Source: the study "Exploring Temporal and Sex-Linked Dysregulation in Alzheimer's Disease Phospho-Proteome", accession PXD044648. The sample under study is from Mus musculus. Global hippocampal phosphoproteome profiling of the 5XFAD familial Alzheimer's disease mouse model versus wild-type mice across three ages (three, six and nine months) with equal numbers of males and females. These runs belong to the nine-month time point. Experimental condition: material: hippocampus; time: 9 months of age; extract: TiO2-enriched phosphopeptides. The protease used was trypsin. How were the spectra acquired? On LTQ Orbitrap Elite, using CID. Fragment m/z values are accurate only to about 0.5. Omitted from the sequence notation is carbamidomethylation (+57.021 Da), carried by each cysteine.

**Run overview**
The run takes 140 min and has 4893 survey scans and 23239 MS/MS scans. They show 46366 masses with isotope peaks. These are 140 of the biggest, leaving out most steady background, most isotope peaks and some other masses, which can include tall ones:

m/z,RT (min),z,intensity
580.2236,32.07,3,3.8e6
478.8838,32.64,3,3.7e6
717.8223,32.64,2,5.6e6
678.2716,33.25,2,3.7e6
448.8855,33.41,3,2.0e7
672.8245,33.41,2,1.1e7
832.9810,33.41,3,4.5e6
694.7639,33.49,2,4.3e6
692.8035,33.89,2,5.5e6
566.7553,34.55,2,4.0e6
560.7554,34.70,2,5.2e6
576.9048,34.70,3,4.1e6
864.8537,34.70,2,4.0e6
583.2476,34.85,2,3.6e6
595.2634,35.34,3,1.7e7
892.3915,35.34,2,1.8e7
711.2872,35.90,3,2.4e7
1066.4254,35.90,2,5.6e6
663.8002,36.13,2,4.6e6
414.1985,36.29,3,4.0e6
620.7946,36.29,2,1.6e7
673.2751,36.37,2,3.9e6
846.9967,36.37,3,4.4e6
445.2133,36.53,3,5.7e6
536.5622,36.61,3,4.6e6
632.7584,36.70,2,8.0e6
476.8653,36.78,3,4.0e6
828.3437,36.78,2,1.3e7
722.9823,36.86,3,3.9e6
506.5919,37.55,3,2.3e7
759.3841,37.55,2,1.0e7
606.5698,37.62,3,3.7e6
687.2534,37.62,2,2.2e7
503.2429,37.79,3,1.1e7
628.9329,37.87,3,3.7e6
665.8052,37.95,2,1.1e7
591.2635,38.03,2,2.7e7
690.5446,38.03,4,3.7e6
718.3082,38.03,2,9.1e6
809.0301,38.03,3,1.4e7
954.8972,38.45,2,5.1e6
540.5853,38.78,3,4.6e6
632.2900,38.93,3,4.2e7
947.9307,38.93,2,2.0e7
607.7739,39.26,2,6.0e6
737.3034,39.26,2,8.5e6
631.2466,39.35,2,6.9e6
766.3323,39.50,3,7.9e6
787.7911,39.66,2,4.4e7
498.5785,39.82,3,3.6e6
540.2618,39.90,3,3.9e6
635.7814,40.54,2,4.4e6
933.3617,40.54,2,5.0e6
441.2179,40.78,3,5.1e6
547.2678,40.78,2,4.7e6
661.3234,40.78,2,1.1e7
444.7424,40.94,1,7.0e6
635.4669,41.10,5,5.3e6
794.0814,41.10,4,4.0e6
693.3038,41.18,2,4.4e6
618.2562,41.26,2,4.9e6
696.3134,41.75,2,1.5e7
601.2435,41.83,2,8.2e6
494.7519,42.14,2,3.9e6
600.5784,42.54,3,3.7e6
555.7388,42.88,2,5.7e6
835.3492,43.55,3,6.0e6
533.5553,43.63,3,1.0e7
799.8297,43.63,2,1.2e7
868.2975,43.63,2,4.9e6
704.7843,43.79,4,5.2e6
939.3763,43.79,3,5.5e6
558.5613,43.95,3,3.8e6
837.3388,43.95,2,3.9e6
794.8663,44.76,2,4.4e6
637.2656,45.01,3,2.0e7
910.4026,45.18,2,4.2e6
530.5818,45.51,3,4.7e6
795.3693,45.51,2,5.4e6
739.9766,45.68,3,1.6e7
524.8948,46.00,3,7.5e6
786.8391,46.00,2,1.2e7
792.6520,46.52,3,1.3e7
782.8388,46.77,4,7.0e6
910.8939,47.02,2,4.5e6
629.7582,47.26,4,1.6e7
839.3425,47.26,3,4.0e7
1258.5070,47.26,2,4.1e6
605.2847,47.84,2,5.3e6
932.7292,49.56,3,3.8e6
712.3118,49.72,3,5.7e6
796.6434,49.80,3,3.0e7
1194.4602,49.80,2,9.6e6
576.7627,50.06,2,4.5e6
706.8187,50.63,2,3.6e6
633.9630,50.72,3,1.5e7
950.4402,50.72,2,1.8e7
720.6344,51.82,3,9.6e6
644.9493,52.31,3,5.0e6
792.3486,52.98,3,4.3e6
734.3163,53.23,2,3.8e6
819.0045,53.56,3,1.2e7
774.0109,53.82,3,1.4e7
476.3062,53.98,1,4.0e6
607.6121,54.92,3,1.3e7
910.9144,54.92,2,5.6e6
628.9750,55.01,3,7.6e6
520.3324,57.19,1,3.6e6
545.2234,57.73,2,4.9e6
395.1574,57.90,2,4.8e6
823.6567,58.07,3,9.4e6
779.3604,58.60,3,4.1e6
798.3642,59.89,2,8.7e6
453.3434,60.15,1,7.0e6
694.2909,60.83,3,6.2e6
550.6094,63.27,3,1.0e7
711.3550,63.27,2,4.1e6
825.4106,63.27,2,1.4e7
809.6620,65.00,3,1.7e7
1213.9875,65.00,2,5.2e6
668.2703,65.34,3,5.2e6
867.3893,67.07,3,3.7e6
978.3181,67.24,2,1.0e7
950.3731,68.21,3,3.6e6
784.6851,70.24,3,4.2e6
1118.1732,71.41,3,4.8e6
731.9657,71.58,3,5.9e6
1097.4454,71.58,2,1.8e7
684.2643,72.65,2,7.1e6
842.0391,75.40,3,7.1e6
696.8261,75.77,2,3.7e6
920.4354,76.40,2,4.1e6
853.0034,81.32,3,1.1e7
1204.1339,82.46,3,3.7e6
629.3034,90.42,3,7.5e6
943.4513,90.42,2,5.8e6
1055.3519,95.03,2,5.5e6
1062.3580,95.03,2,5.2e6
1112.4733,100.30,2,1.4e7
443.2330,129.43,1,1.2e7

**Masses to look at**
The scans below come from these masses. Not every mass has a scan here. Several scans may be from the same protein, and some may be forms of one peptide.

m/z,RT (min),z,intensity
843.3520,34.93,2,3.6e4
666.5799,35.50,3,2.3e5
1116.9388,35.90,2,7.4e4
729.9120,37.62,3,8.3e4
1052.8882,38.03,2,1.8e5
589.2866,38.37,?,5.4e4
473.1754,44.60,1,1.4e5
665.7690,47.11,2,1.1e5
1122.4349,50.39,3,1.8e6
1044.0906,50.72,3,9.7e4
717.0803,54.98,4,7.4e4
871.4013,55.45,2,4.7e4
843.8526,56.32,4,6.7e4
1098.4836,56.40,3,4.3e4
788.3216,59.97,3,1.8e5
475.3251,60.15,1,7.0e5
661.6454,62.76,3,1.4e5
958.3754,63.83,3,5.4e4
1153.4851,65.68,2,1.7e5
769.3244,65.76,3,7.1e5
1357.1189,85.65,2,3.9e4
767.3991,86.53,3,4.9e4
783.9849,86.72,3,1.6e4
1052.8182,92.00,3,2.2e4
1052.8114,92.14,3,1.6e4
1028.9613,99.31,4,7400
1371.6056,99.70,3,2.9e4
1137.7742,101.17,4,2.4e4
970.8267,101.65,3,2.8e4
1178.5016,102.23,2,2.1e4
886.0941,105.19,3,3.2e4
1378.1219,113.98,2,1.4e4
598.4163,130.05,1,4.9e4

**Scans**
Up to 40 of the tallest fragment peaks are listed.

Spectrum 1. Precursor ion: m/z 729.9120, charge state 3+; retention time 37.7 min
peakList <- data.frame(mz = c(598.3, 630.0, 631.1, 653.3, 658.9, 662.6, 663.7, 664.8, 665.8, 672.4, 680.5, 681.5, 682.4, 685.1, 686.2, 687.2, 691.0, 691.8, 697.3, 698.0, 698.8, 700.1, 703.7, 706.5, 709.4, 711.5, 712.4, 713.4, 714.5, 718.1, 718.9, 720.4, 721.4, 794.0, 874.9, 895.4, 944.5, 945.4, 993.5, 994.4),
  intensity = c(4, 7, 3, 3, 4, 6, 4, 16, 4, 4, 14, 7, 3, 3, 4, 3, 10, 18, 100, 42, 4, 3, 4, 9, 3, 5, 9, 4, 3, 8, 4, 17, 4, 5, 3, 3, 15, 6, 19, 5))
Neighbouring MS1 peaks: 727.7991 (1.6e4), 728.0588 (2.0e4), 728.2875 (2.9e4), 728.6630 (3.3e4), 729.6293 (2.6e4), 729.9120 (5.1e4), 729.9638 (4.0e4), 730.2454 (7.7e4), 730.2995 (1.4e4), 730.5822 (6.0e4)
Plausible peptides:
  AMGDEDS[Phospho]DESGGGS[Phospho]PKPS[Phospho]PK	25%
  AMGDEDSDES[Phospho]GGGS[Phospho]PKPS[Phospho]PK	15%
  AMGDEDS[Phospho]DES[Phospho]GGGS[Phospho]PKPSPK	10%
  AMGDEDS[Phospho]DES[Phospho]GGGSPKPS[Phospho]PK	5%
Localization is not certain.
Source protein: Disks large-associated protein 4 (Dlgap4, B1AZP2), if the peptide is right
Peak assignments under the best match: 697.3 [precursor-H3PO4+++]; 706.5 [y19+++]; 944.5 [y18-H3PO4++]; 993.5 [y18++]

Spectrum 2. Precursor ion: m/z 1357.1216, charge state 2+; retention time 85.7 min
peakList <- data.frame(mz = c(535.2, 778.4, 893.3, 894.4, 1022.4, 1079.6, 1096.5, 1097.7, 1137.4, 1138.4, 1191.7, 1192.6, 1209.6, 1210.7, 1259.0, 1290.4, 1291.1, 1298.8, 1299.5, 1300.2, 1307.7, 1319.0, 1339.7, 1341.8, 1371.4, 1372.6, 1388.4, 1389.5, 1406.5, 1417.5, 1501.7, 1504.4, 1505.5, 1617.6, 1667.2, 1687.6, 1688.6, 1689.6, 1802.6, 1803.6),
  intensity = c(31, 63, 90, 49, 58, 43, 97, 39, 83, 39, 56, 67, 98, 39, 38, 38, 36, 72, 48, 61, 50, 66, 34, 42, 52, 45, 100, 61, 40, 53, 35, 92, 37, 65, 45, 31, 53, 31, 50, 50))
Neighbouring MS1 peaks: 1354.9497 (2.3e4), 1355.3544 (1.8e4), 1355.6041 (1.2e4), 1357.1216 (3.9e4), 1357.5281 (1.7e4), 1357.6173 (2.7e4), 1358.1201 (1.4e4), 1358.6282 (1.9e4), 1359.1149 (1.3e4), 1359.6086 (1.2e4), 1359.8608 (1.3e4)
Plausible peptides:
  ITEIVNQLNALSS[Phospho]LDEDQDDCIK	90%
  ITEIVNQLNALS[Phospho]SLDEDQDDCIK	10%
Localization is not certain.
Source protein: EH domain-binding protein 1 (Ehbp1, Q69ZW3)
Peak assignments under the best match: 535.2 [y4]; 778.4 [y6]; 893.3 [y7]; 894.4 [y7 iso1]; 1022.4 [y8]; 1079.6 [y18++]; 1096.5 [b10]; 1097.7 [b10 iso1]; 1137.4 [y9]; 1138.4 [y9 iso1]; 1209.6 [b11]; 1210.7 [b11 iso1]; 1406.5 [y12-H3PO4]; 1417.5 [y11]; 1504.4 [y12]; 1505.5 [y12 iso1]; 1617.6 [y13]; 1688.6 [y14]; 1689.6 [y14 iso1]; 1802.6 [y15]; 1803.6 [y15 iso1]

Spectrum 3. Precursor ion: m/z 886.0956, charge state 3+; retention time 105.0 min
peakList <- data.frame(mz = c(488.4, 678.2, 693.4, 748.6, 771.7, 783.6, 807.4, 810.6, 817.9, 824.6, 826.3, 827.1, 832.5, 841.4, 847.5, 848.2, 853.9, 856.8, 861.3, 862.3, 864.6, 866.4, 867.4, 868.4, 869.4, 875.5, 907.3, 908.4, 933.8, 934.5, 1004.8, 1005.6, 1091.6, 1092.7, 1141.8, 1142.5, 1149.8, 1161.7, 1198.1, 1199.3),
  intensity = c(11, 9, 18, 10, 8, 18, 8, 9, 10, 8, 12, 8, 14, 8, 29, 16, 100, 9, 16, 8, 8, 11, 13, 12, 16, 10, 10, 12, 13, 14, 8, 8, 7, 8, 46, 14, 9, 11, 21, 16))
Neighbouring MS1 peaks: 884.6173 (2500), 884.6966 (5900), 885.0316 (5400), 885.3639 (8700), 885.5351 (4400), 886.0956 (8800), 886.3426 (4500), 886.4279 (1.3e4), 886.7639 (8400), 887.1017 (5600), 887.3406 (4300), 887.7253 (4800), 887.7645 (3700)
Plausible peptides:
  VS[Phospho]PVNDVDVGVYQLMQSEQLLSR	85%
Source protein: Charged multivesicular body protein 7 (Chmp7, Q8R1T1)
Peak assignments: 488.4 [y4]; 678.2 [b13-H3PO4++]; 693.4 [b7-H3PO4]; 748.6 [y12++]; 783.6 [b14++]; 832.5 [y7]; 853.9 [precursor-H3PO4+++]; 933.8 [y16++]; 1005.6 [b9]; 1091.6 [y9]; 1092.7 [b20-H3PO4++]; 1141.8 [b20++]; 1161.7 [b11]; 1198.1 [b21++]

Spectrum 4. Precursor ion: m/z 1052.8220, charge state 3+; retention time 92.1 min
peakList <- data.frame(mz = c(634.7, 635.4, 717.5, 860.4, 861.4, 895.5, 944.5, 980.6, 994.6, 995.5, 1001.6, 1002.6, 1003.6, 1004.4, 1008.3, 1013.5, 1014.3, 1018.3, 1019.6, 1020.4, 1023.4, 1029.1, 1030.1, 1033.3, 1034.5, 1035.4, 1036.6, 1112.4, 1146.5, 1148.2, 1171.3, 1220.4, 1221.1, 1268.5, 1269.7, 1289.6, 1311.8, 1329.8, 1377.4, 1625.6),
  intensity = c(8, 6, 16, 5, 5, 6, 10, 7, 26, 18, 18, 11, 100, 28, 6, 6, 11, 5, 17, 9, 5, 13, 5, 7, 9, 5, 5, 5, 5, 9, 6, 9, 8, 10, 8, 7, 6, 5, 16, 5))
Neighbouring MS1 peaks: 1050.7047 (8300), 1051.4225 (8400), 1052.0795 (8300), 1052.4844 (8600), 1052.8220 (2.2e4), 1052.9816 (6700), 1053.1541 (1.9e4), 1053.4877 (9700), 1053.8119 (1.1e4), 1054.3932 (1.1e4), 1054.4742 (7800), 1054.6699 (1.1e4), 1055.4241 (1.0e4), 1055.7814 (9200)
Plausible peptides:
  S[Phospho]QAIVNQNSETELMLEGDDDAVSLLQEK	30%
  SQAIVNQNS[Phospho]ETELMLEGDDDAVSLLQEK	20%
  SQAIVNQNSET[Phospho]ELMLEGDDDAVSLLQEK	10%
Localization is not certain.
Source protein: Neurobeachin (Nbea, Q9EPN1), if the peptide is right
Peak assignments under the best match: 717.5 [y6]; 1003.6 [y18++]; 1029.1 [b19-H3PO4++]; 1220.4 [b22++]; 1377.4 [b25++]; 1625.6 [b14]

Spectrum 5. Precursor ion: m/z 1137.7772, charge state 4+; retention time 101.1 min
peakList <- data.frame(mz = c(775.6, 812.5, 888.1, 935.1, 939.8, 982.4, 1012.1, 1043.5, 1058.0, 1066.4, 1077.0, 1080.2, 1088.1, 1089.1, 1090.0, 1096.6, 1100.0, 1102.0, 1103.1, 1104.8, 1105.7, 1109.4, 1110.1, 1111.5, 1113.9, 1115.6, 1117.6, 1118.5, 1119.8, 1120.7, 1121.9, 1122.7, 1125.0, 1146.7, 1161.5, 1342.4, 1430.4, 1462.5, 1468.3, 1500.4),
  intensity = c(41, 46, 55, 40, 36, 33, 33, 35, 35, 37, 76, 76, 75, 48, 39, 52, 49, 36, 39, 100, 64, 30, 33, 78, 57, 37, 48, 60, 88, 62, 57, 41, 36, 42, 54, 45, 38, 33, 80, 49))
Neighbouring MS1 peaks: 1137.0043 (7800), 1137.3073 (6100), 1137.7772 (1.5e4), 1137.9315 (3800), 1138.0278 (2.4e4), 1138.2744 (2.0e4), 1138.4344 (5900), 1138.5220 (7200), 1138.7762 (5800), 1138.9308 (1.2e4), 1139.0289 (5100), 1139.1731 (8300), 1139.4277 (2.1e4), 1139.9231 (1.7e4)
Plausible peptides: unknown

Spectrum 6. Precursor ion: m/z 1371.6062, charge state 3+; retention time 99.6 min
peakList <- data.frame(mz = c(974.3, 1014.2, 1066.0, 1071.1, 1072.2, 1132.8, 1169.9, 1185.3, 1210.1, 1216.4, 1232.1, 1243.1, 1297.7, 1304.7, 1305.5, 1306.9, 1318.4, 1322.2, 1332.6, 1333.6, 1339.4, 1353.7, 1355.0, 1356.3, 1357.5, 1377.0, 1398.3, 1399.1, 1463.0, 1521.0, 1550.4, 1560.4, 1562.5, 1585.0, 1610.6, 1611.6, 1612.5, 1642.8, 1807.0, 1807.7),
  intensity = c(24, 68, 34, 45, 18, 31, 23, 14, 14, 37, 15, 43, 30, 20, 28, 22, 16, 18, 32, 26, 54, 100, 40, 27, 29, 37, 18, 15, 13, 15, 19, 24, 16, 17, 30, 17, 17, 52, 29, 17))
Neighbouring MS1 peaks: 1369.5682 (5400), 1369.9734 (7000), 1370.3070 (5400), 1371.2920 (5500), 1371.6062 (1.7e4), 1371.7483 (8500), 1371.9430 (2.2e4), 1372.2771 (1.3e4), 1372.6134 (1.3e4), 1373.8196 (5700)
Plausible peptides:
  HIPPAPLASSPTFCKTELNMACNSTQS[Phospho]DTCLGKENR	45%
Peak assignments: 1132.8 [b21++]; 1243.1 [b34-H3PO4+++]; 1339.4 [precursor-H3PO4+++]; 1807.0 [a17]

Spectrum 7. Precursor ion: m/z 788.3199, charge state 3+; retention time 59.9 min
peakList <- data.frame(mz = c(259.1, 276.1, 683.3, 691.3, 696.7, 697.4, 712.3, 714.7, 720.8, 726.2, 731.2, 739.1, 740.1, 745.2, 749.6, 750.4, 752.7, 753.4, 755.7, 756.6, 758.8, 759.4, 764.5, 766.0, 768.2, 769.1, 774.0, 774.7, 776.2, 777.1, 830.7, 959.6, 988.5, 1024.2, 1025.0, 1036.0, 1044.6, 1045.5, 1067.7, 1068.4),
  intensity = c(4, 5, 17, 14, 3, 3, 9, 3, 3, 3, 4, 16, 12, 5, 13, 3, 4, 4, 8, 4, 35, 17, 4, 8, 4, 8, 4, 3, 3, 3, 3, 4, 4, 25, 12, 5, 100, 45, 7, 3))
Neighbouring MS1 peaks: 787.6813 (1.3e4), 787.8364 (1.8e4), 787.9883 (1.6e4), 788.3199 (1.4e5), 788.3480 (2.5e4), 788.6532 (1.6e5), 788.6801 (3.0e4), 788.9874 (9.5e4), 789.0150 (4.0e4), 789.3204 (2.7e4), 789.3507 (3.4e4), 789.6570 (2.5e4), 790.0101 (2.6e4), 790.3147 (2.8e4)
Plausible peptides: no reliable match

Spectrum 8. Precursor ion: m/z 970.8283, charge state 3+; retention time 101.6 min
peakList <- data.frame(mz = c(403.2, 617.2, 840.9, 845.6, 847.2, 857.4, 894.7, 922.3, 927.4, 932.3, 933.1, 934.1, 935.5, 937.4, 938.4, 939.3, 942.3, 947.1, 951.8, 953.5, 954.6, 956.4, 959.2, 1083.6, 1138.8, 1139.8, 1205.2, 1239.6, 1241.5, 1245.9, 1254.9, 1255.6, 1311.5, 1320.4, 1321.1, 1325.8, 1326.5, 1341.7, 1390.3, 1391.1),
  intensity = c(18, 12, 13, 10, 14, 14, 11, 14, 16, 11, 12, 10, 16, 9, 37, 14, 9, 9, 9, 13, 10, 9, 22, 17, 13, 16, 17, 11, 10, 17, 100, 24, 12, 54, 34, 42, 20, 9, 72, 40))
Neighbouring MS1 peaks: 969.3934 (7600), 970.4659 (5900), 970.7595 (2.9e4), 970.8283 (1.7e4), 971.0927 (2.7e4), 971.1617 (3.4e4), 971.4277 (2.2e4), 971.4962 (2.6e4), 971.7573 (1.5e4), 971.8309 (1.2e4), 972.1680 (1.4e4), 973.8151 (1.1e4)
Plausible peptides:
  IPVPSS[Phospho]PVPIATIDLVQQQTEDVMPR	70%
  IPVPS[Phospho]SPVPIATIDLVQQQTEDVMPR	20%
Localization is not certain.
Source protein: Major facilitator superfamily domain-containing protein 6 (Mfsd6, Q8CBH5)
Peak assignments under the best match: 403.2 [y3]; 617.2 [y5]; 840.9 [b16++]; 857.4 [b8]; 922.3 [y16++]; 938.4 [precursor-H3PO4+++]; 1083.6 [b20++]; 1138.8 [b21-H2O++]; 1205.2 [b22++]; 1239.6 [b12]; 1254.9 [b23++]; 1320.4 [b24++]; 1341.7 [y24-H2O++]; 1390.3 [y25-H2O++]

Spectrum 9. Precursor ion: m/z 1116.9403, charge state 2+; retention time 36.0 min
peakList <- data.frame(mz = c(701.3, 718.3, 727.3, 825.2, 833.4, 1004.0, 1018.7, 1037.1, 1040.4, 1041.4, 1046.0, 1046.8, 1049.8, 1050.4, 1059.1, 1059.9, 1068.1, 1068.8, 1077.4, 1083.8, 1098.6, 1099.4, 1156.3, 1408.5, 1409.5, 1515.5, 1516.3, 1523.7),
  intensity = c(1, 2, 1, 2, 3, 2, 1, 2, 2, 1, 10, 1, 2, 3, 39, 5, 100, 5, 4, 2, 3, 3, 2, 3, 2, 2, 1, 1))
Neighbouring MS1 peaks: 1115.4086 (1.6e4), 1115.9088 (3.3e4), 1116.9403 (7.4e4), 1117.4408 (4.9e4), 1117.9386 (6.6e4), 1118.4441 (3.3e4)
Plausible peptides:
  PGVTS[Phospho]TSDSEDEDDQEGEKK	35%
  PGVTSTS[Phospho]DSEDEDDQEGEKK	25%
  PGVT[Phospho]STSDSEDEDDQEGEKK	15%
  PGVTST[Phospho]SDSEDEDDQEGEKK	10%
Localization is not certain.
Source protein: PC4 and SFRS1-interacting protein (Psip1, Q99JF8)
Peak assignments under the best match: 727.3 [b8-H3PO4]; 825.2 [b8]; 833.4 [y7]; 1068.1 [precursor-H3PO4++]; 1077.4 [y9]; 1156.3 [b11]; 1408.5 [y12]; 1409.5 [y12 iso1]; 1515.5 [b14]; 1516.3 [b14 iso1]

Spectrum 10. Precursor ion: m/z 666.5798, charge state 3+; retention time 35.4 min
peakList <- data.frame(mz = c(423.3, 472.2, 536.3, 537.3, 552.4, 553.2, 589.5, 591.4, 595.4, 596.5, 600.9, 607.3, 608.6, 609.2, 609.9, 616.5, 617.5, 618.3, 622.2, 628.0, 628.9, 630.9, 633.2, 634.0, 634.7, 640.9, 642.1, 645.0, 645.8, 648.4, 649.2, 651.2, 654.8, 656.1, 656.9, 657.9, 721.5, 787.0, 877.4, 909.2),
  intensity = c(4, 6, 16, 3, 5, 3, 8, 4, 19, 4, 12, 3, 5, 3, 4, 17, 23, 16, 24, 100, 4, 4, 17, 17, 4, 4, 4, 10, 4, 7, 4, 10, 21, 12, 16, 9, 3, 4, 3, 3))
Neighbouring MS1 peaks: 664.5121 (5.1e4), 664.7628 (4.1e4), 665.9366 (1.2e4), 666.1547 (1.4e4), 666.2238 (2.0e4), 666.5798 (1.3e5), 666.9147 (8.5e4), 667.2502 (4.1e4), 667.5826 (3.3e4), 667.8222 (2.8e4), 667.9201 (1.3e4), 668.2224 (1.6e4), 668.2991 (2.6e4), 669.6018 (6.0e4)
Plausible peptides:
  EDT[Phospho]DQEEKAS[Phospho]NEDVTK	65%
  EDT[Phospho]DQEEKASNEDVT[Phospho]K	20%
Localization is not certain.
Source protein: PC4 and SFRS1-interacting protein (Psip1, Q99JF8)
Peak assignments under the best match: 423.3 [y8-H3PO4++]; 472.2 [y8++]; 536.3 [y9++]; 591.4 [y5]; 600.9 [y10++]; 616.5 [y11-H3PO4++]; 634.0 [precursor-H3PO4+++]; 651.2 [b5-H2O]; 787.0 [y13++]; 909.2 [b7-H2O]

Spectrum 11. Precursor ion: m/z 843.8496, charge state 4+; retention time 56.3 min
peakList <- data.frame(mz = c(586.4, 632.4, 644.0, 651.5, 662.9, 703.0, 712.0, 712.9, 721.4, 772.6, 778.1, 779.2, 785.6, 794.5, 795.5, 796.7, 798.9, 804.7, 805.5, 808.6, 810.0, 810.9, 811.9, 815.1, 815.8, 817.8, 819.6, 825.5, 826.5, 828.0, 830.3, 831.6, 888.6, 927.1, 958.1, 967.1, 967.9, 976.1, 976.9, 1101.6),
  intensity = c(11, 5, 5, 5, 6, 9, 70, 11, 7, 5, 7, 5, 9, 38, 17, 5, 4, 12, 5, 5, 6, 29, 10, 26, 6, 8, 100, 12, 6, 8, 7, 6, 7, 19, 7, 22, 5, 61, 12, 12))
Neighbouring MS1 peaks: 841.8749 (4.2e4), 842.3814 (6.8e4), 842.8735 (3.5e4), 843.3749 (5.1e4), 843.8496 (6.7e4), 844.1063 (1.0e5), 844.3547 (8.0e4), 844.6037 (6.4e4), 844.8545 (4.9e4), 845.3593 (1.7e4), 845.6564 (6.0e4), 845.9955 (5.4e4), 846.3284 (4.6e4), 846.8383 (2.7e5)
Plausible peptides:
  SSTEARPGTSTAGT[Phospho]PDGPEAPPGPDAS[Phospho]PDASFGK	35%
  SSTEARPGTS[Phospho]TAGTPDGPEAPPGPDAS[Phospho]PDASFGK	20%
  SSTEARPGTST[Phospho]AGTPDGPEAPPGPDAS[Phospho]PDASFGK	10%
  SSTEARPGT[Phospho]STAGTPDGPEAPPGPDAS[Phospho]PDASFGK	10%
Localization is not certain.
Source protein: Membrane-associated phosphatidylinositol transfer protein 1 (Pitpnm1, O35954), if the peptide is right
Peak assignments under the best match: 586.4 [y11++]; 632.4 [b6]; 644.0 [b14-H3PO4++]; 662.9 [y14-H3PO4++]; 712.0 [y14++]; 721.4 [y7]; 798.9 [b16++]; 819.6 [precursor-H3PO4++++]; 927.1 [b20-H3PO4++]; 967.1 [b20-H2O++]; 976.1 [b20++]; 1101.6 [b23++]

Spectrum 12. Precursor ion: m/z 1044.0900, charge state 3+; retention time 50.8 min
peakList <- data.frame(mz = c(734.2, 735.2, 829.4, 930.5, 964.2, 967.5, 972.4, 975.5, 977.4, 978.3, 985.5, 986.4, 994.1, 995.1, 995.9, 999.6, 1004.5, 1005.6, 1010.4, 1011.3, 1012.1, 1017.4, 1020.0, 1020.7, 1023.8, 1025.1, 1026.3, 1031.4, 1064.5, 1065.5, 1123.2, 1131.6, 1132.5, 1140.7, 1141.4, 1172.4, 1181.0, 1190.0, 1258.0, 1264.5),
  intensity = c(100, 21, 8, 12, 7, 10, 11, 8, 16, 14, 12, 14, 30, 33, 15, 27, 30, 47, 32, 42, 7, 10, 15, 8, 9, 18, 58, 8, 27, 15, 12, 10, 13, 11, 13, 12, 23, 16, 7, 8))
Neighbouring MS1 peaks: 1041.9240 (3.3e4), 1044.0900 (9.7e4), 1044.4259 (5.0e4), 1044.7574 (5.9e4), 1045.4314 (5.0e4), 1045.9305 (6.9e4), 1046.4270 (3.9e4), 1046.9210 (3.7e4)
Plausible peptides:
  EDKS[Phospho]PSEESTTTTS[Phospho]PESISGSVPSSGSSGR	45%
  EDKSPS[Phospho]EESTTTTS[Phospho]PESISGSVPSSGSSGR	10%
  EDKS[Phospho]PSEESTTTTSPES[Phospho]ISGSVPSSGSSGR	5%
  EDKSPSEES[Phospho]TTTTS[Phospho]PESISGSVPSSGSSGR	5%
Localization is not certain.
Source protein: UV excision repair protein RAD23 homolog A (Rad23a, P54726), if the peptide is right
Peak assignments under the best match: 734.2 [y8]; 735.2 [y8 iso1]; 829.4 [y17++]; 930.5 [y19++]; 964.2 [b8-H2O]; 977.4 [y11 or b17++]; 1011.3 [precursor-H3PO4+++]; 1031.4 [y21++]; 1064.5 [y12]; 1065.5 [y12 iso1]; 1190.0 [b22-H2O++]; 1264.5 [y14]

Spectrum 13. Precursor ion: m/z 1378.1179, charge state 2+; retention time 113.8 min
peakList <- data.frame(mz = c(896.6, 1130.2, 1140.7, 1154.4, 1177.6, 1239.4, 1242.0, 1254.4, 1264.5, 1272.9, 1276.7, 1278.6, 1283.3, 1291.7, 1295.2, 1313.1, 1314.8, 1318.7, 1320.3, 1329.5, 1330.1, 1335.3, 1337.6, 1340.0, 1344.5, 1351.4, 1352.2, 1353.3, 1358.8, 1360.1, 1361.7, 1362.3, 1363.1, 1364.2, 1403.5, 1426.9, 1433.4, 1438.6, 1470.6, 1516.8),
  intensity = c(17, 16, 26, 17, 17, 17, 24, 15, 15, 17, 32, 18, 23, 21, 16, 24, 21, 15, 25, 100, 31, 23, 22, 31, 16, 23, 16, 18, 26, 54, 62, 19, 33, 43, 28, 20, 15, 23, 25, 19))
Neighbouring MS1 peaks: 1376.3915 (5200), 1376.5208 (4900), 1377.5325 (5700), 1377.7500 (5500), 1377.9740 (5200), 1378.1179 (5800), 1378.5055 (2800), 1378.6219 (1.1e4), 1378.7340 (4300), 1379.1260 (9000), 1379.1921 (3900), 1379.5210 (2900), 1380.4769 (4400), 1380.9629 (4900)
Plausible peptides: unknown

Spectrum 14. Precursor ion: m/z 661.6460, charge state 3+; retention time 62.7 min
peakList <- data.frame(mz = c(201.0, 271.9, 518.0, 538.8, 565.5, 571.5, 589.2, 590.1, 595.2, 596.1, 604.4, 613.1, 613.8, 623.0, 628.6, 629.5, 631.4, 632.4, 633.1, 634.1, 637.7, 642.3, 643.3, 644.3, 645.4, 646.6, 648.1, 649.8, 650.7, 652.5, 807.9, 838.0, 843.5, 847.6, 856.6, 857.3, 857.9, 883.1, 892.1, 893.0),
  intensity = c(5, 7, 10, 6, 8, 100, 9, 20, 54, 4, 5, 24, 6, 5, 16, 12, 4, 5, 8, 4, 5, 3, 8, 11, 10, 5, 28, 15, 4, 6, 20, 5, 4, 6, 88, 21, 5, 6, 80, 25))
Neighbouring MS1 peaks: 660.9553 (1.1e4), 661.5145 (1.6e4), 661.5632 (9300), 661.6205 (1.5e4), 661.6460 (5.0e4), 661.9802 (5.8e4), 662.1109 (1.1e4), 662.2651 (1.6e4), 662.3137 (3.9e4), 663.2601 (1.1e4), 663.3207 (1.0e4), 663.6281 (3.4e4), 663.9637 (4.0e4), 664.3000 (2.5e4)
Plausible peptides:
  AEAPPLQREDS[Phospho]GTFSLGK	50%
  AEAPPLQREDSGTFS[Phospho]LGK	35%
  AEAPPLQREDSGT[Phospho]FSLGK	5%
Localization is not certain.
Source protein: Interferon-inducible double-stranded RNA-dependent protein kinase activator A (Prkra, Q9WTX2)
Peak assignments under the best match: 201.0 [b2]; 271.9 [b3]; 571.5 [y15+++]; 589.2 [b11-H3PO4++ or y16-H2O+++]; 590.1 [y11-H3PO4++]; 595.2 [y16+++]; 652.5 [y6]; 807.9 [y14++]; 847.6 [y15-H2O++]; 856.6 [y15++]; 892.1 [y16++]

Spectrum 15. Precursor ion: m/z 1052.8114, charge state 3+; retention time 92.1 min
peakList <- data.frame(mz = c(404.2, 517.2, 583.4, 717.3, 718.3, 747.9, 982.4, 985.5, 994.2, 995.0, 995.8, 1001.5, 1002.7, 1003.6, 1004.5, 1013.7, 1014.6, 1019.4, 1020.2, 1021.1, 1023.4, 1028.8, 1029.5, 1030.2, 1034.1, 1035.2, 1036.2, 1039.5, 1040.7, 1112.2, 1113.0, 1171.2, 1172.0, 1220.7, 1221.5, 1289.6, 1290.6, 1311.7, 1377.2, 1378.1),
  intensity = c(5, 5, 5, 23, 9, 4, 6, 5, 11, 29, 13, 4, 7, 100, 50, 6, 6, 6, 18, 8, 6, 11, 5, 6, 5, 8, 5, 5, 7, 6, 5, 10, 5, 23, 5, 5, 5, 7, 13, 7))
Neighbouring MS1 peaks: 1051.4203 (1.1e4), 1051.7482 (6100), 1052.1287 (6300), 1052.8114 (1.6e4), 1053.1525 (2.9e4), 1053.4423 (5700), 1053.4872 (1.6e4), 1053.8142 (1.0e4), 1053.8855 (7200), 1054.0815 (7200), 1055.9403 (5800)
Plausible peptides:
  S[Phospho]QAIVNQNSETELMLEGDDDAVSLLQEK	45%
  SQAIVNQNS[Phospho]ETELMLEGDDDAVSLLQEK	10%
Localization is not certain.
Source protein: Neurobeachin (Nbea, Q9EPN1), if the peptide is right
Peak assignments under the best match: 404.2 [y3]; 517.2 [y4]; 717.3 [y6]; 718.3 [y6 iso1]; 985.5 [y9-NH3]; 1002.7 [y9]; 1003.6 [y18++]; 1028.8 [b19-H3PO4++]; 1171.2 [b21++]; 1220.7 [b22++]; 1311.7 [b24-H2O++]; 1377.2 [b25++]

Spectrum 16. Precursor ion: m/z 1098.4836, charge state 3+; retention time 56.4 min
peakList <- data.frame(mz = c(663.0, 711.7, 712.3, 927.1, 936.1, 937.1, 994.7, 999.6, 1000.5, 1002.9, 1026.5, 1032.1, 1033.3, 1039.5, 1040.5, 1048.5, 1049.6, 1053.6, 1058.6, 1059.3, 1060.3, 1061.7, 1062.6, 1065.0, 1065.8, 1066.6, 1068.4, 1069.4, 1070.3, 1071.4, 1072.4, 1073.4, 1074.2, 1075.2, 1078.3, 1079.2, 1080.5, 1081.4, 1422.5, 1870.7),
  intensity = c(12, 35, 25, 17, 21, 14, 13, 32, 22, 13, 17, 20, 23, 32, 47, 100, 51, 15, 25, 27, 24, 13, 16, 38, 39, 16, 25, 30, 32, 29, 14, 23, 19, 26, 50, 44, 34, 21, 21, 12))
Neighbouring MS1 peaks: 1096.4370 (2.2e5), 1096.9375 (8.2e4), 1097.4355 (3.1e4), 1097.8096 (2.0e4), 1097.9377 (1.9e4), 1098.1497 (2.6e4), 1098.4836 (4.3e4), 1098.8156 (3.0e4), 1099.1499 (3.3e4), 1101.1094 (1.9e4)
Plausible peptides:
  SSTEARPGTSTAGTPDGPEAPPGPDAS[Phospho]PDASFGK isolated at M+1	50%
  SSTEARPGTSTAGTPDGPEAPPGPDASPDAS[Phospho]FGK isolated at M+1	5%
Localization is not certain.
Source protein: Membrane-associated phosphatidylinositol transfer protein 1 (Pitpnm1, O35954), if the peptide is right
Peak assignments under the best match: 711.7 [y14++]; 927.1 [b20-H2O++]; 936.1 [b20++]; 994.7 [y20++]; 1033.3 [b22++]; 1040.5 [y32+++]; 1058.6 [b11-NH3]; 1061.7 [b23++]; 1065.8 [precursor-H3PO4+++]; 1069.4 [y33+++]; 1073.4 [y11-H3PO4]; 1422.5 [y14]; 1870.7 [b20]

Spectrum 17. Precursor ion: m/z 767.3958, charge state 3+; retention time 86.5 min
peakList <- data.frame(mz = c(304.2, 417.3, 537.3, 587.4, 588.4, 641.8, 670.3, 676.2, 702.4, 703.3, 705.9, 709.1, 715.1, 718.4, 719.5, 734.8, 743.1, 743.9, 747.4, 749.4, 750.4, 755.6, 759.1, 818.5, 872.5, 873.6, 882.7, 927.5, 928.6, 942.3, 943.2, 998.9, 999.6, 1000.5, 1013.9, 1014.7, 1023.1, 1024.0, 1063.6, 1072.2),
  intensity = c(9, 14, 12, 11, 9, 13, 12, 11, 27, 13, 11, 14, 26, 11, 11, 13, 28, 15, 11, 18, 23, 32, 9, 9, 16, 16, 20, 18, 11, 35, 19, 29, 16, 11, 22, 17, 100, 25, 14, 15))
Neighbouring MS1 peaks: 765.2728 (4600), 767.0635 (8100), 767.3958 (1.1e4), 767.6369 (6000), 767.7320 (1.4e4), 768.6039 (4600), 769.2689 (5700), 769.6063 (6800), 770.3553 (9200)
Plausible peptides:
  GVVPLAGTDGETTTQGLDGLLER isolated at M+1	50%
  GVVPLAGTDGETTTQ[Deamidated]GLDGLLER	15%
Deamidation and a 13C precursor both add about 1 Da.
Source protein: Fructose-bisphosphate aldolase C (Aldoc, P05063), if the peptide is right
Peak assignments under the best match: 304.2 [y2]; 417.3 [y3]; 537.3 [b6]; 587.4 [y5]; 702.4 [y6]; 703.3 [y6 iso1]; 743.1 [b16++]; 872.5 [y8]; 942.3 [b20++]; 998.9 [b21++]; 1072.2 [y21++]

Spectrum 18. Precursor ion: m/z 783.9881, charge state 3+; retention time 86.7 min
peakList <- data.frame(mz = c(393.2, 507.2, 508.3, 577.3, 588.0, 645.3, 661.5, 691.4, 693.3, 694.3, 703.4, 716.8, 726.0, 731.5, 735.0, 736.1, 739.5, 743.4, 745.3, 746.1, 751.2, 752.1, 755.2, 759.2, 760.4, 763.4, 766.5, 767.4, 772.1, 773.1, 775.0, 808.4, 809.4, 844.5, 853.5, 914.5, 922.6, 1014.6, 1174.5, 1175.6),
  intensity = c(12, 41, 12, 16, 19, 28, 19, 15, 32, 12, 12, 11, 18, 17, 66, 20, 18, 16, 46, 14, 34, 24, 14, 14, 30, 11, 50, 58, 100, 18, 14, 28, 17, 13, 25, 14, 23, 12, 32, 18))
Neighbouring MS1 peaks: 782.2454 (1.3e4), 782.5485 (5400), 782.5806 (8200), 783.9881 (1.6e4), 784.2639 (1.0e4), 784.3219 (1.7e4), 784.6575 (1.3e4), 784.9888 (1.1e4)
Plausible peptides:
  SNISGWWSS[Phospho]DDNLDGEGGAFR	65%
  SNISGWWS[Phospho]SDDNLDGEGGAFR	20%
Localization is not certain.
Source protein: Disks large-associated protein 4 (Dlgap4, B1AZP2)
Peak assignments under the best match: 393.2 [y3]; 507.2 [y5]; 508.3 [y5 iso1]; 645.3 [b6]; 693.3 [y7]; 694.3 [y7 iso1]; 716.8 [y13++]; 751.2 [precursor-H3PO4+++]; 760.4 [y14++]; 772.1 [b13++]; 808.4 [y8]; 809.4 [y8 iso1]; 844.5 [y15-H2O++]; 853.5 [y15++]; 922.6 [b16++]

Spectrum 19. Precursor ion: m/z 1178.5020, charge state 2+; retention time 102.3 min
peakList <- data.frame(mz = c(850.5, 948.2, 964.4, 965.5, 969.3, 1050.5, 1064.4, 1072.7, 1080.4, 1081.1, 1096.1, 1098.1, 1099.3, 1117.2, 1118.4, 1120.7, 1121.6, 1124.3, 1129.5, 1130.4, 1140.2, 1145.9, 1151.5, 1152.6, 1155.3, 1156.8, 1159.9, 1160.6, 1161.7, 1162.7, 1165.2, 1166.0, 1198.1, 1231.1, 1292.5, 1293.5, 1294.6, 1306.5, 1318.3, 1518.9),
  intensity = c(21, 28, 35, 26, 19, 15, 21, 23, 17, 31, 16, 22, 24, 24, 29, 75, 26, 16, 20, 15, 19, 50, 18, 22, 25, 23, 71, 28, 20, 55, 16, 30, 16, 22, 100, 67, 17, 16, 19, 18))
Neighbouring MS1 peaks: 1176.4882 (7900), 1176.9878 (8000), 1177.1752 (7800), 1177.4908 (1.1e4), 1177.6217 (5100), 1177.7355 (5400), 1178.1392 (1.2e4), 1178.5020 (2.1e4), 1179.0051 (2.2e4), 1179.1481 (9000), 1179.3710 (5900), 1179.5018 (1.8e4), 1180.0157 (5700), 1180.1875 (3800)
Plausible peptides:
  SAS[Phospho]SS[Phospho]EELINTLNFLDEAQK	20%
  SASS[Phospho]S[Phospho]EELINTLNFLDEAQK	20%
  SAS[Phospho]S[Phospho]SEELINTLNFLDEAQK	15%
  S[Phospho]ASSS[Phospho]EELINTLNFLDEAQK	15%
Localization is not certain.
Source protein: EH domain-binding protein 1 (Ehbp1, Q69ZW3), if the peptide is right
Peak assignments under the best match: 850.5 [y7]; 964.4 [y8]; 965.5 [y8 iso1]; 1064.4 [b9]; 1080.4 [b10-H3PO4]; 1129.5 [precursor-H3PO4++]; 1292.5 [y11]; 1293.5 [y11 iso1]; 1518.9 [y13]

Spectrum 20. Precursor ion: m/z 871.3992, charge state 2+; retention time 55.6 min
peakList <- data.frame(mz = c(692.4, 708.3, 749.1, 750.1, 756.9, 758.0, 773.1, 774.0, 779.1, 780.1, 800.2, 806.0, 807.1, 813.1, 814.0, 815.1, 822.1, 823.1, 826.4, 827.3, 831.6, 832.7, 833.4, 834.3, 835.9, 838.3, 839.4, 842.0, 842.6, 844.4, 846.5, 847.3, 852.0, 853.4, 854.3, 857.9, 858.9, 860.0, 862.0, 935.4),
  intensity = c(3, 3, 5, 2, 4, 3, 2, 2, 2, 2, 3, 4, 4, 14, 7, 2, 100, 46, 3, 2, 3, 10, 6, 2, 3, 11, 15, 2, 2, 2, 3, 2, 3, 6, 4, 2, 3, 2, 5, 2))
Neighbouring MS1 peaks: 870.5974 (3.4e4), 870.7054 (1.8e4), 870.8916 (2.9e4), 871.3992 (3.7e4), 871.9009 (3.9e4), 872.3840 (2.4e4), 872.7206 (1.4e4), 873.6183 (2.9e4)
Plausible peptides:
  LDREYEEEIHS[Phospho]LK isolated at M+1	70%
Source protein: a variant or close relative of Ras/Rap GTPase-activating protein SynGAP (Syngap1, F6SEU4), if the peptide is right
Peak assignments: 822.1 [precursor-H3PO4++]

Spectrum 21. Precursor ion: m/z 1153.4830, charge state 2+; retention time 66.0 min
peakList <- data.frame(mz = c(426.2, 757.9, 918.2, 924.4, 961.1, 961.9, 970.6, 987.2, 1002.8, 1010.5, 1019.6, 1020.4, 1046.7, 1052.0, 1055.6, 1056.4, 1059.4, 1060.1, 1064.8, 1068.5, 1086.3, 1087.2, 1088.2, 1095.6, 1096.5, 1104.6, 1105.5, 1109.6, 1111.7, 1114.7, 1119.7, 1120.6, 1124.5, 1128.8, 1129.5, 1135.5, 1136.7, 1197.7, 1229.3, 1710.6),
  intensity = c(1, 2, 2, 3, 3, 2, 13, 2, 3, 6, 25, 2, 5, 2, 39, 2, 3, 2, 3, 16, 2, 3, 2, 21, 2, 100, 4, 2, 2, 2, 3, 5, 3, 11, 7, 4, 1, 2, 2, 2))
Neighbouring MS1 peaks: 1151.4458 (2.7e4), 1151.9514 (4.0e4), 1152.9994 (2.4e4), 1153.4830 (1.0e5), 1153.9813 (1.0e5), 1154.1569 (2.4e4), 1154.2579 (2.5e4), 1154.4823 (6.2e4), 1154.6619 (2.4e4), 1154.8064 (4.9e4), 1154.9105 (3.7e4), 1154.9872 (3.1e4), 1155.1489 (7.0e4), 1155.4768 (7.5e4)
Plausible peptides:
  AVPNVDAGSIIS[Phospho]DTERS[Phospho]DDGK	45%
  AVPNVDAGSIISDT[Phospho]ERS[Phospho]DDGK	20%
  AVPNVDAGSIIS[Phospho]DT[Phospho]ERSDDGK	15%
  AVPNVDAGS[Phospho]IISDTERS[Phospho]DDGK	5%
Localization is not certain.
Source protein: Neurobeachin (Nbea, Q9EPN1)
Peak assignments under the best match: 924.4 [b10]; 970.6 [y8-NH3 or y18-H3PO4++]; 1019.6 [b11-H2O or y19-H3PO4++]; 1052.0 [b19++]; 1059.4 [y19-H2O++]; 1068.5 [y19++]; 1104.6 [precursor-H3PO4++]

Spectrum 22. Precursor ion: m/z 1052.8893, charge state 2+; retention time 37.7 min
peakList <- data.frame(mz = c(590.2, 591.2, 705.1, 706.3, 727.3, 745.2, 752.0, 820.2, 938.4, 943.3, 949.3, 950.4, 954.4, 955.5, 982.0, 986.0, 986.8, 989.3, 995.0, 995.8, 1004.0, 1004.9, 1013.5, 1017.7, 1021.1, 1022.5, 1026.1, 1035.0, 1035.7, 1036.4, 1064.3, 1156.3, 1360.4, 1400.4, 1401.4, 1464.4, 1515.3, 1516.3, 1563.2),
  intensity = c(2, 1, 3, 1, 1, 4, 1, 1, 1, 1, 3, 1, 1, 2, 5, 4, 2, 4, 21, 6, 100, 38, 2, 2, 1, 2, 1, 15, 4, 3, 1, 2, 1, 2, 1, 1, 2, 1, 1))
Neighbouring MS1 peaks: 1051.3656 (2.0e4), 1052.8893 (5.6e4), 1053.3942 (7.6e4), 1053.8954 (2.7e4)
Plausible peptides:
  PGVTSTSDS[Phospho]EDEDDQEGEK	80%
  PGVTSTS[Phospho]DSEDEDDQEGEK	5%
Localization is not certain.
Source protein: PC4 and SFRS1-interacting protein (Psip1, Q99JF8)
Peak assignments under the best match: 590.2 [y5]; 705.1 [y6]; 706.3 [y6 iso1]; 745.2 [b8]; 820.2 [y7]; 943.3 [b10-H3PO4]; 949.3 [y8]; 950.4 [y8 iso1]; 995.0 [y18-H2O++]; 1004.0 [precursor-H3PO4++]; 1156.3 [b11]; 1400.4 [b13]; 1401.4 [b13 iso1]; 1464.4 [y13-H3PO4]

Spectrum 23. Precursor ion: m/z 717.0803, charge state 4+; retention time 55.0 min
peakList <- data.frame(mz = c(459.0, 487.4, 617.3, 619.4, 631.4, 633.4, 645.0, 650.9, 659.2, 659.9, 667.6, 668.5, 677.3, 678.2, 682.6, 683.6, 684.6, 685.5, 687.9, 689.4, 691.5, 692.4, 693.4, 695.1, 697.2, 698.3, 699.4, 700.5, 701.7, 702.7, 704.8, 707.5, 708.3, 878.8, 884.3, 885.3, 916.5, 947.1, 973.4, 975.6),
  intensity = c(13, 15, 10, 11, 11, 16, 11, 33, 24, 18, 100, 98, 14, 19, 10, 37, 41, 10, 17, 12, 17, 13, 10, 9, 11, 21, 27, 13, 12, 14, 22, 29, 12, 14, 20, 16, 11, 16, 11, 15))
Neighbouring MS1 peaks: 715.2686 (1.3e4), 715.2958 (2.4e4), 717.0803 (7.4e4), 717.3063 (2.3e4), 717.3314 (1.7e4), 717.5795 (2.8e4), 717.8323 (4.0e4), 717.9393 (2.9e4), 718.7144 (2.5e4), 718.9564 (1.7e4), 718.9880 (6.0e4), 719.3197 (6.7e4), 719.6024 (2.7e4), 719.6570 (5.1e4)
Plausible peptides:
  LTVENS[Phospho]PKQETGITEGQGPVGEEEEK	45%
  LT[Phospho]VENSPKQETGITEGQGPVGEEEEK	5%
Localization is not certain.
Source protein: Density-regulated protein (Denr, Q9CQJ6), if the peptide is right
Peak assignments under the best match: 695.1 [y13++]; 916.5 [y8]; 947.1 [b17++]; 973.4 [y9]; 975.6 [b18++]

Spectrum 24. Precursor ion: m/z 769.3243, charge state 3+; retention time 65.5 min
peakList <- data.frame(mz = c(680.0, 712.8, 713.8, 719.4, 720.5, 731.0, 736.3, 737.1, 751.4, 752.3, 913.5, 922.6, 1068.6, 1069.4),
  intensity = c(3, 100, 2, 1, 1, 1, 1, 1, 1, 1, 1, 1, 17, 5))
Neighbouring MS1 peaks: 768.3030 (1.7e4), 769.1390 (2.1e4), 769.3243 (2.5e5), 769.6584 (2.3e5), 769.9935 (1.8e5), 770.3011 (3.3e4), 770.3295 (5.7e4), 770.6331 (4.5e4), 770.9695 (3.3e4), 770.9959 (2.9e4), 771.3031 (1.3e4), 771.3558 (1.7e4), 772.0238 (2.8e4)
Plausible peptides:
  AVPNVDAGS[Phospho]IISDTERS[Phospho]DDGK	15%
  AVPNVDAGSIIS[Phospho]DTERS[Phospho]DDGK	15%
  AVPNVDAGS[Phospho]IIS[Phospho]DTERSDDGK	10%
  AVPNVDAGSIISDT[Phospho]ERS[Phospho]DDGK	5%
Localization is not certain.
Source protein: Neurobeachin (Nbea, Q9EPN1), if the peptide is right
Peak assignments under the best match: 680.0 [y19-H3PO4+++]; 712.8 [y19+++]; 1068.6 [y19++]

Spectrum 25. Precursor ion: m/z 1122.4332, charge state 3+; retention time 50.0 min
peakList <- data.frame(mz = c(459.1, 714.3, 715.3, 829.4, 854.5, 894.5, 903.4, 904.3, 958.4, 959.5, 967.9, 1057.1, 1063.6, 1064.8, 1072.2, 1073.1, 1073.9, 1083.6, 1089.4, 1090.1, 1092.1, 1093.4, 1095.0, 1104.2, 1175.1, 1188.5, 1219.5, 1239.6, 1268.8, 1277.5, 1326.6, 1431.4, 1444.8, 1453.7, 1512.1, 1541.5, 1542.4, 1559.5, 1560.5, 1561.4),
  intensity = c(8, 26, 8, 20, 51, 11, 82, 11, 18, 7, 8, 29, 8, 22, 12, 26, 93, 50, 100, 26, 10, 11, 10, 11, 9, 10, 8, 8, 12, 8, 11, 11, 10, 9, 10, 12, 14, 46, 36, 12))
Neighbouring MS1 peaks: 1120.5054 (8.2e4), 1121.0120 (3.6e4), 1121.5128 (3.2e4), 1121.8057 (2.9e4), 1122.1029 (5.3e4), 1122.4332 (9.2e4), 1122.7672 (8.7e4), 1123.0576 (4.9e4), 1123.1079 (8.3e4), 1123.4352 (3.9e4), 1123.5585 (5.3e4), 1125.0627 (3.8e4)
Plausible peptides: not identified

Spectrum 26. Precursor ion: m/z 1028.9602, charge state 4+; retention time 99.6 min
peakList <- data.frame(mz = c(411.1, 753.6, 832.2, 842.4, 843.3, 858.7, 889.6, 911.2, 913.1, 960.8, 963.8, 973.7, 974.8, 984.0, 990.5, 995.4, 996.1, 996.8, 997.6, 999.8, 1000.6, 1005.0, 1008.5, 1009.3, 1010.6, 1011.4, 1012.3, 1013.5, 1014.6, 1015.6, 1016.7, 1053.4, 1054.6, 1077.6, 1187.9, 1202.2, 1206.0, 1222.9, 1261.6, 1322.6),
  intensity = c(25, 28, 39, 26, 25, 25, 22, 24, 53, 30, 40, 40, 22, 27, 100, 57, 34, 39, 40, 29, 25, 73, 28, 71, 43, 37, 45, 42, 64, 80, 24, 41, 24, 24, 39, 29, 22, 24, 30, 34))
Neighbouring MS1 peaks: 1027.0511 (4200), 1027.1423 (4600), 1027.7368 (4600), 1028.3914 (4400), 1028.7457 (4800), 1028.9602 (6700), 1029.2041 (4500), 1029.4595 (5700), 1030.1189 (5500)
Plausible peptides:
  DLATVNTNPFDEPDVTELNPFGDPDSEEPITETTS[Phospho]PK isolated at M+1	30%
Source protein: EH domain-binding protein 1 (Ehbp1, Q69ZW3), if the peptide is right
Peak assignments: 411.1 [y3]; 1053.4 [y9]; 1054.6 [y9 iso1]

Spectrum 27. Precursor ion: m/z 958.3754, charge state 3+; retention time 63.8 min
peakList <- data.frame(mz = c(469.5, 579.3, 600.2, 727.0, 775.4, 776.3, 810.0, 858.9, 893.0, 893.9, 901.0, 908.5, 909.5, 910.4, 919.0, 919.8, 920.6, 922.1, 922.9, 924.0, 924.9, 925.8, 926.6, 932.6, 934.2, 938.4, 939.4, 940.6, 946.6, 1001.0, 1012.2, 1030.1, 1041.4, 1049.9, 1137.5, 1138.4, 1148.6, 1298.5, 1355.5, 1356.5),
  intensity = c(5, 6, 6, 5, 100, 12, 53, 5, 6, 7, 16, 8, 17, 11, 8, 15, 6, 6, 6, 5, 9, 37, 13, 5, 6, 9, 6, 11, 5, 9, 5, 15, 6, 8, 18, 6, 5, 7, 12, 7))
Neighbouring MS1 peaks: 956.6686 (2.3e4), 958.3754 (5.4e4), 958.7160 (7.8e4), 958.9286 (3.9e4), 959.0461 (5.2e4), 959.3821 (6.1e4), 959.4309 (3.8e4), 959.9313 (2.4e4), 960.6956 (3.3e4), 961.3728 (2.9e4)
Plausible peptides:
  EIEDLSQSQS[Phospho]PES[Phospho]ETDYPVSTDTR	25%
  EIEDLSQSQS[Phospho]PESET[Phospho]DYPVSTDTR	10%
  EIEDLSQS[Phospho]QS[Phospho]PESETDYPVSTDTR	10%
  EIEDLS[Phospho]QSQS[Phospho]PESETDYPVSTDTR	5%
Localization is not certain.
Source protein: Neurobeachin (Nbea, Q9EPN1), if the peptide is right
Peak assignments under the best match: 579.3 [y5]; 600.2 [b5]; 775.4 [y7]; 776.3 [y7 iso1]; 919.8 [b16-H3PO4++]; 925.8 [precursor-H3PO4+++]; 938.4 [y8]; 939.4 [y8 iso1]; 1001.0 [b17-H3PO4++]; 1030.1 [y17++]; 1137.5 [y19++ or y10-NH3]

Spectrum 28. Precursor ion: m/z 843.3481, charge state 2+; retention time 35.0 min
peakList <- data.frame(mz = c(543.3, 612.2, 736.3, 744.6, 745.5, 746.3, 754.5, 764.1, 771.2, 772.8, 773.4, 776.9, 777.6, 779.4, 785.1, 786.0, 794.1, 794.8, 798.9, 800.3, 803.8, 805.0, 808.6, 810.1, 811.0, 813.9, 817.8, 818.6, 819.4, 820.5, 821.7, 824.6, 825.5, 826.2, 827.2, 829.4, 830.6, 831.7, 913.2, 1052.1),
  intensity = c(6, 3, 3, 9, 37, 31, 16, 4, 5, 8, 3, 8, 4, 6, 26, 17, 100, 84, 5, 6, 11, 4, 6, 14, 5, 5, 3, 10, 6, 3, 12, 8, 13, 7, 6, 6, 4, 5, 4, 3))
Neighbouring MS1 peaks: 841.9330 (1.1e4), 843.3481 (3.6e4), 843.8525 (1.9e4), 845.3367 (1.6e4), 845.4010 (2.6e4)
Plausible peptides: not identified

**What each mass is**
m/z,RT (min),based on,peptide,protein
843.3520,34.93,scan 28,not assigned,-
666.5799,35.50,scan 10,EDT[Phospho]DQEEKAS[Phospho]NEDVTK (site uncertain),Psip1
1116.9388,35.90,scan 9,PGVTS[Phospho]TSDSEDEDDQEGEKK (site uncertain),Psip1
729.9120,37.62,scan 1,AMGDEDS[Phospho]DESGGGS[Phospho]PKPS[Phospho]PK (only a guess),"Dlgap4, if the peptide is right"
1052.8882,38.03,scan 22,PGVTSTSDS[Phospho]EDEDDQEGEK (site uncertain),Psip1
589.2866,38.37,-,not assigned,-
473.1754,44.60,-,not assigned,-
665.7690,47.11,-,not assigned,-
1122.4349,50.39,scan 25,not assigned,-
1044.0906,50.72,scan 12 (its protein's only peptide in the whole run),EDKS[Phospho]PSEESTTTTS[Phospho]PESISGSVPSSGSSGR (only a guess),"Rad23a, if the peptide is right (rests on one peptide)"
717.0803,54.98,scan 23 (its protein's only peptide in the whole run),LTVENS[Phospho]PKQETGITEGQGPVGEEEEK (only a guess),"Denr, if the peptide is right (rests on one peptide)"
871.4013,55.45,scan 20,LDREYEEEIHS[Phospho]LK isolated at M+1 (uncertain),"a variant or close relative of Syngap1, if the peptide is right"
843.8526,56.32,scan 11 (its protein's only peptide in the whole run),SSTEARPGTSTAGT[Phospho]PDGPEAPPGPDAS[Phospho]PDASFGK (only a guess),"Pitpnm1, if the peptide is right (rests on one peptide)"
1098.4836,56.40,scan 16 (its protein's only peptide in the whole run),SSTEARPGTSTAGTPDGPEAPPGPDAS[Phospho]PDASFGK isolated at M+1 (uncertain),"Pitpnm1, if the peptide is right (rests on one peptide)"
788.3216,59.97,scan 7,not assigned,-
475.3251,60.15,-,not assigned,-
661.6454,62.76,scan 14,AEAPPLQREDS[Phospho]GTFSLGK (site uncertain),Prkra
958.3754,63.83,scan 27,EIEDLSQSQS[Phospho]PES[Phospho]ETDYPVSTDTR (only a guess),"Nbea, if the peptide is right"
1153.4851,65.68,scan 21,AVPNVDAGSIIS[Phospho]DTERS[Phospho]DDGK (site uncertain),Nbea
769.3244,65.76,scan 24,AVPNVDAGS[Phospho]IISDTERS[Phospho]DDGK (only a guess),"Nbea, if the peptide is right"
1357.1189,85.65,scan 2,ITEIVNQLNALSS[Phospho]LDEDQDDCIK (site uncertain),Ehbp1
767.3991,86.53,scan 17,GVVPLAGTDGETTTQGLDGLLER isolated at M+1 (uncertain),"Aldoc, if the peptide is right"
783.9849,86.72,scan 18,SNISGWWSS[Phospho]DDNLDGEGGAFR (site uncertain),Dlgap4
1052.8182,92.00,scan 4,S[Phospho]QAIVNQNSETELMLEGDDDAVSLLQEK (only a guess),"Nbea, if the peptide is right"
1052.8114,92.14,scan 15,S[Phospho]QAIVNQNSETELMLEGDDDAVSLLQEK (only a guess),"Nbea, if the peptide is right"
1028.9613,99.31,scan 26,DLATVNTNPFDEPDVTELNPFGDPDSEEPITETTS[Phospho]PK isolated at M+1 (only a guess),"Ehbp1, if the peptide is right"
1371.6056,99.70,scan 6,HIPPAPLASSPTFCKTELNMACNSTQS[Phospho]DTCLGKENR (only a guess),-
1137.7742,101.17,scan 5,not assigned,-
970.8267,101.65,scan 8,IPVPSS[Phospho]PVPIATIDLVQQQTEDVMPR (site uncertain),Mfsd6
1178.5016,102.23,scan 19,SAS[Phospho]SS[Phospho]EELINTLNFLDEAQK (only a guess),"Ehbp1, if the peptide is right"
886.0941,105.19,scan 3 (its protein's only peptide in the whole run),VS[Phospho]PVNDVDVGVYQLMQSEQLLSR,Chmp7 (rests on one peptide)
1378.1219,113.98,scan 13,not assigned,-
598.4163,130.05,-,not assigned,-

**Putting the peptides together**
- Scans 9, 10 and 22: 3 peptides of PC4 and SFRS1-interacting protein (Psip1, Q99JF8). These scans cover residues 120-135 and 266-285 of its 528 residues.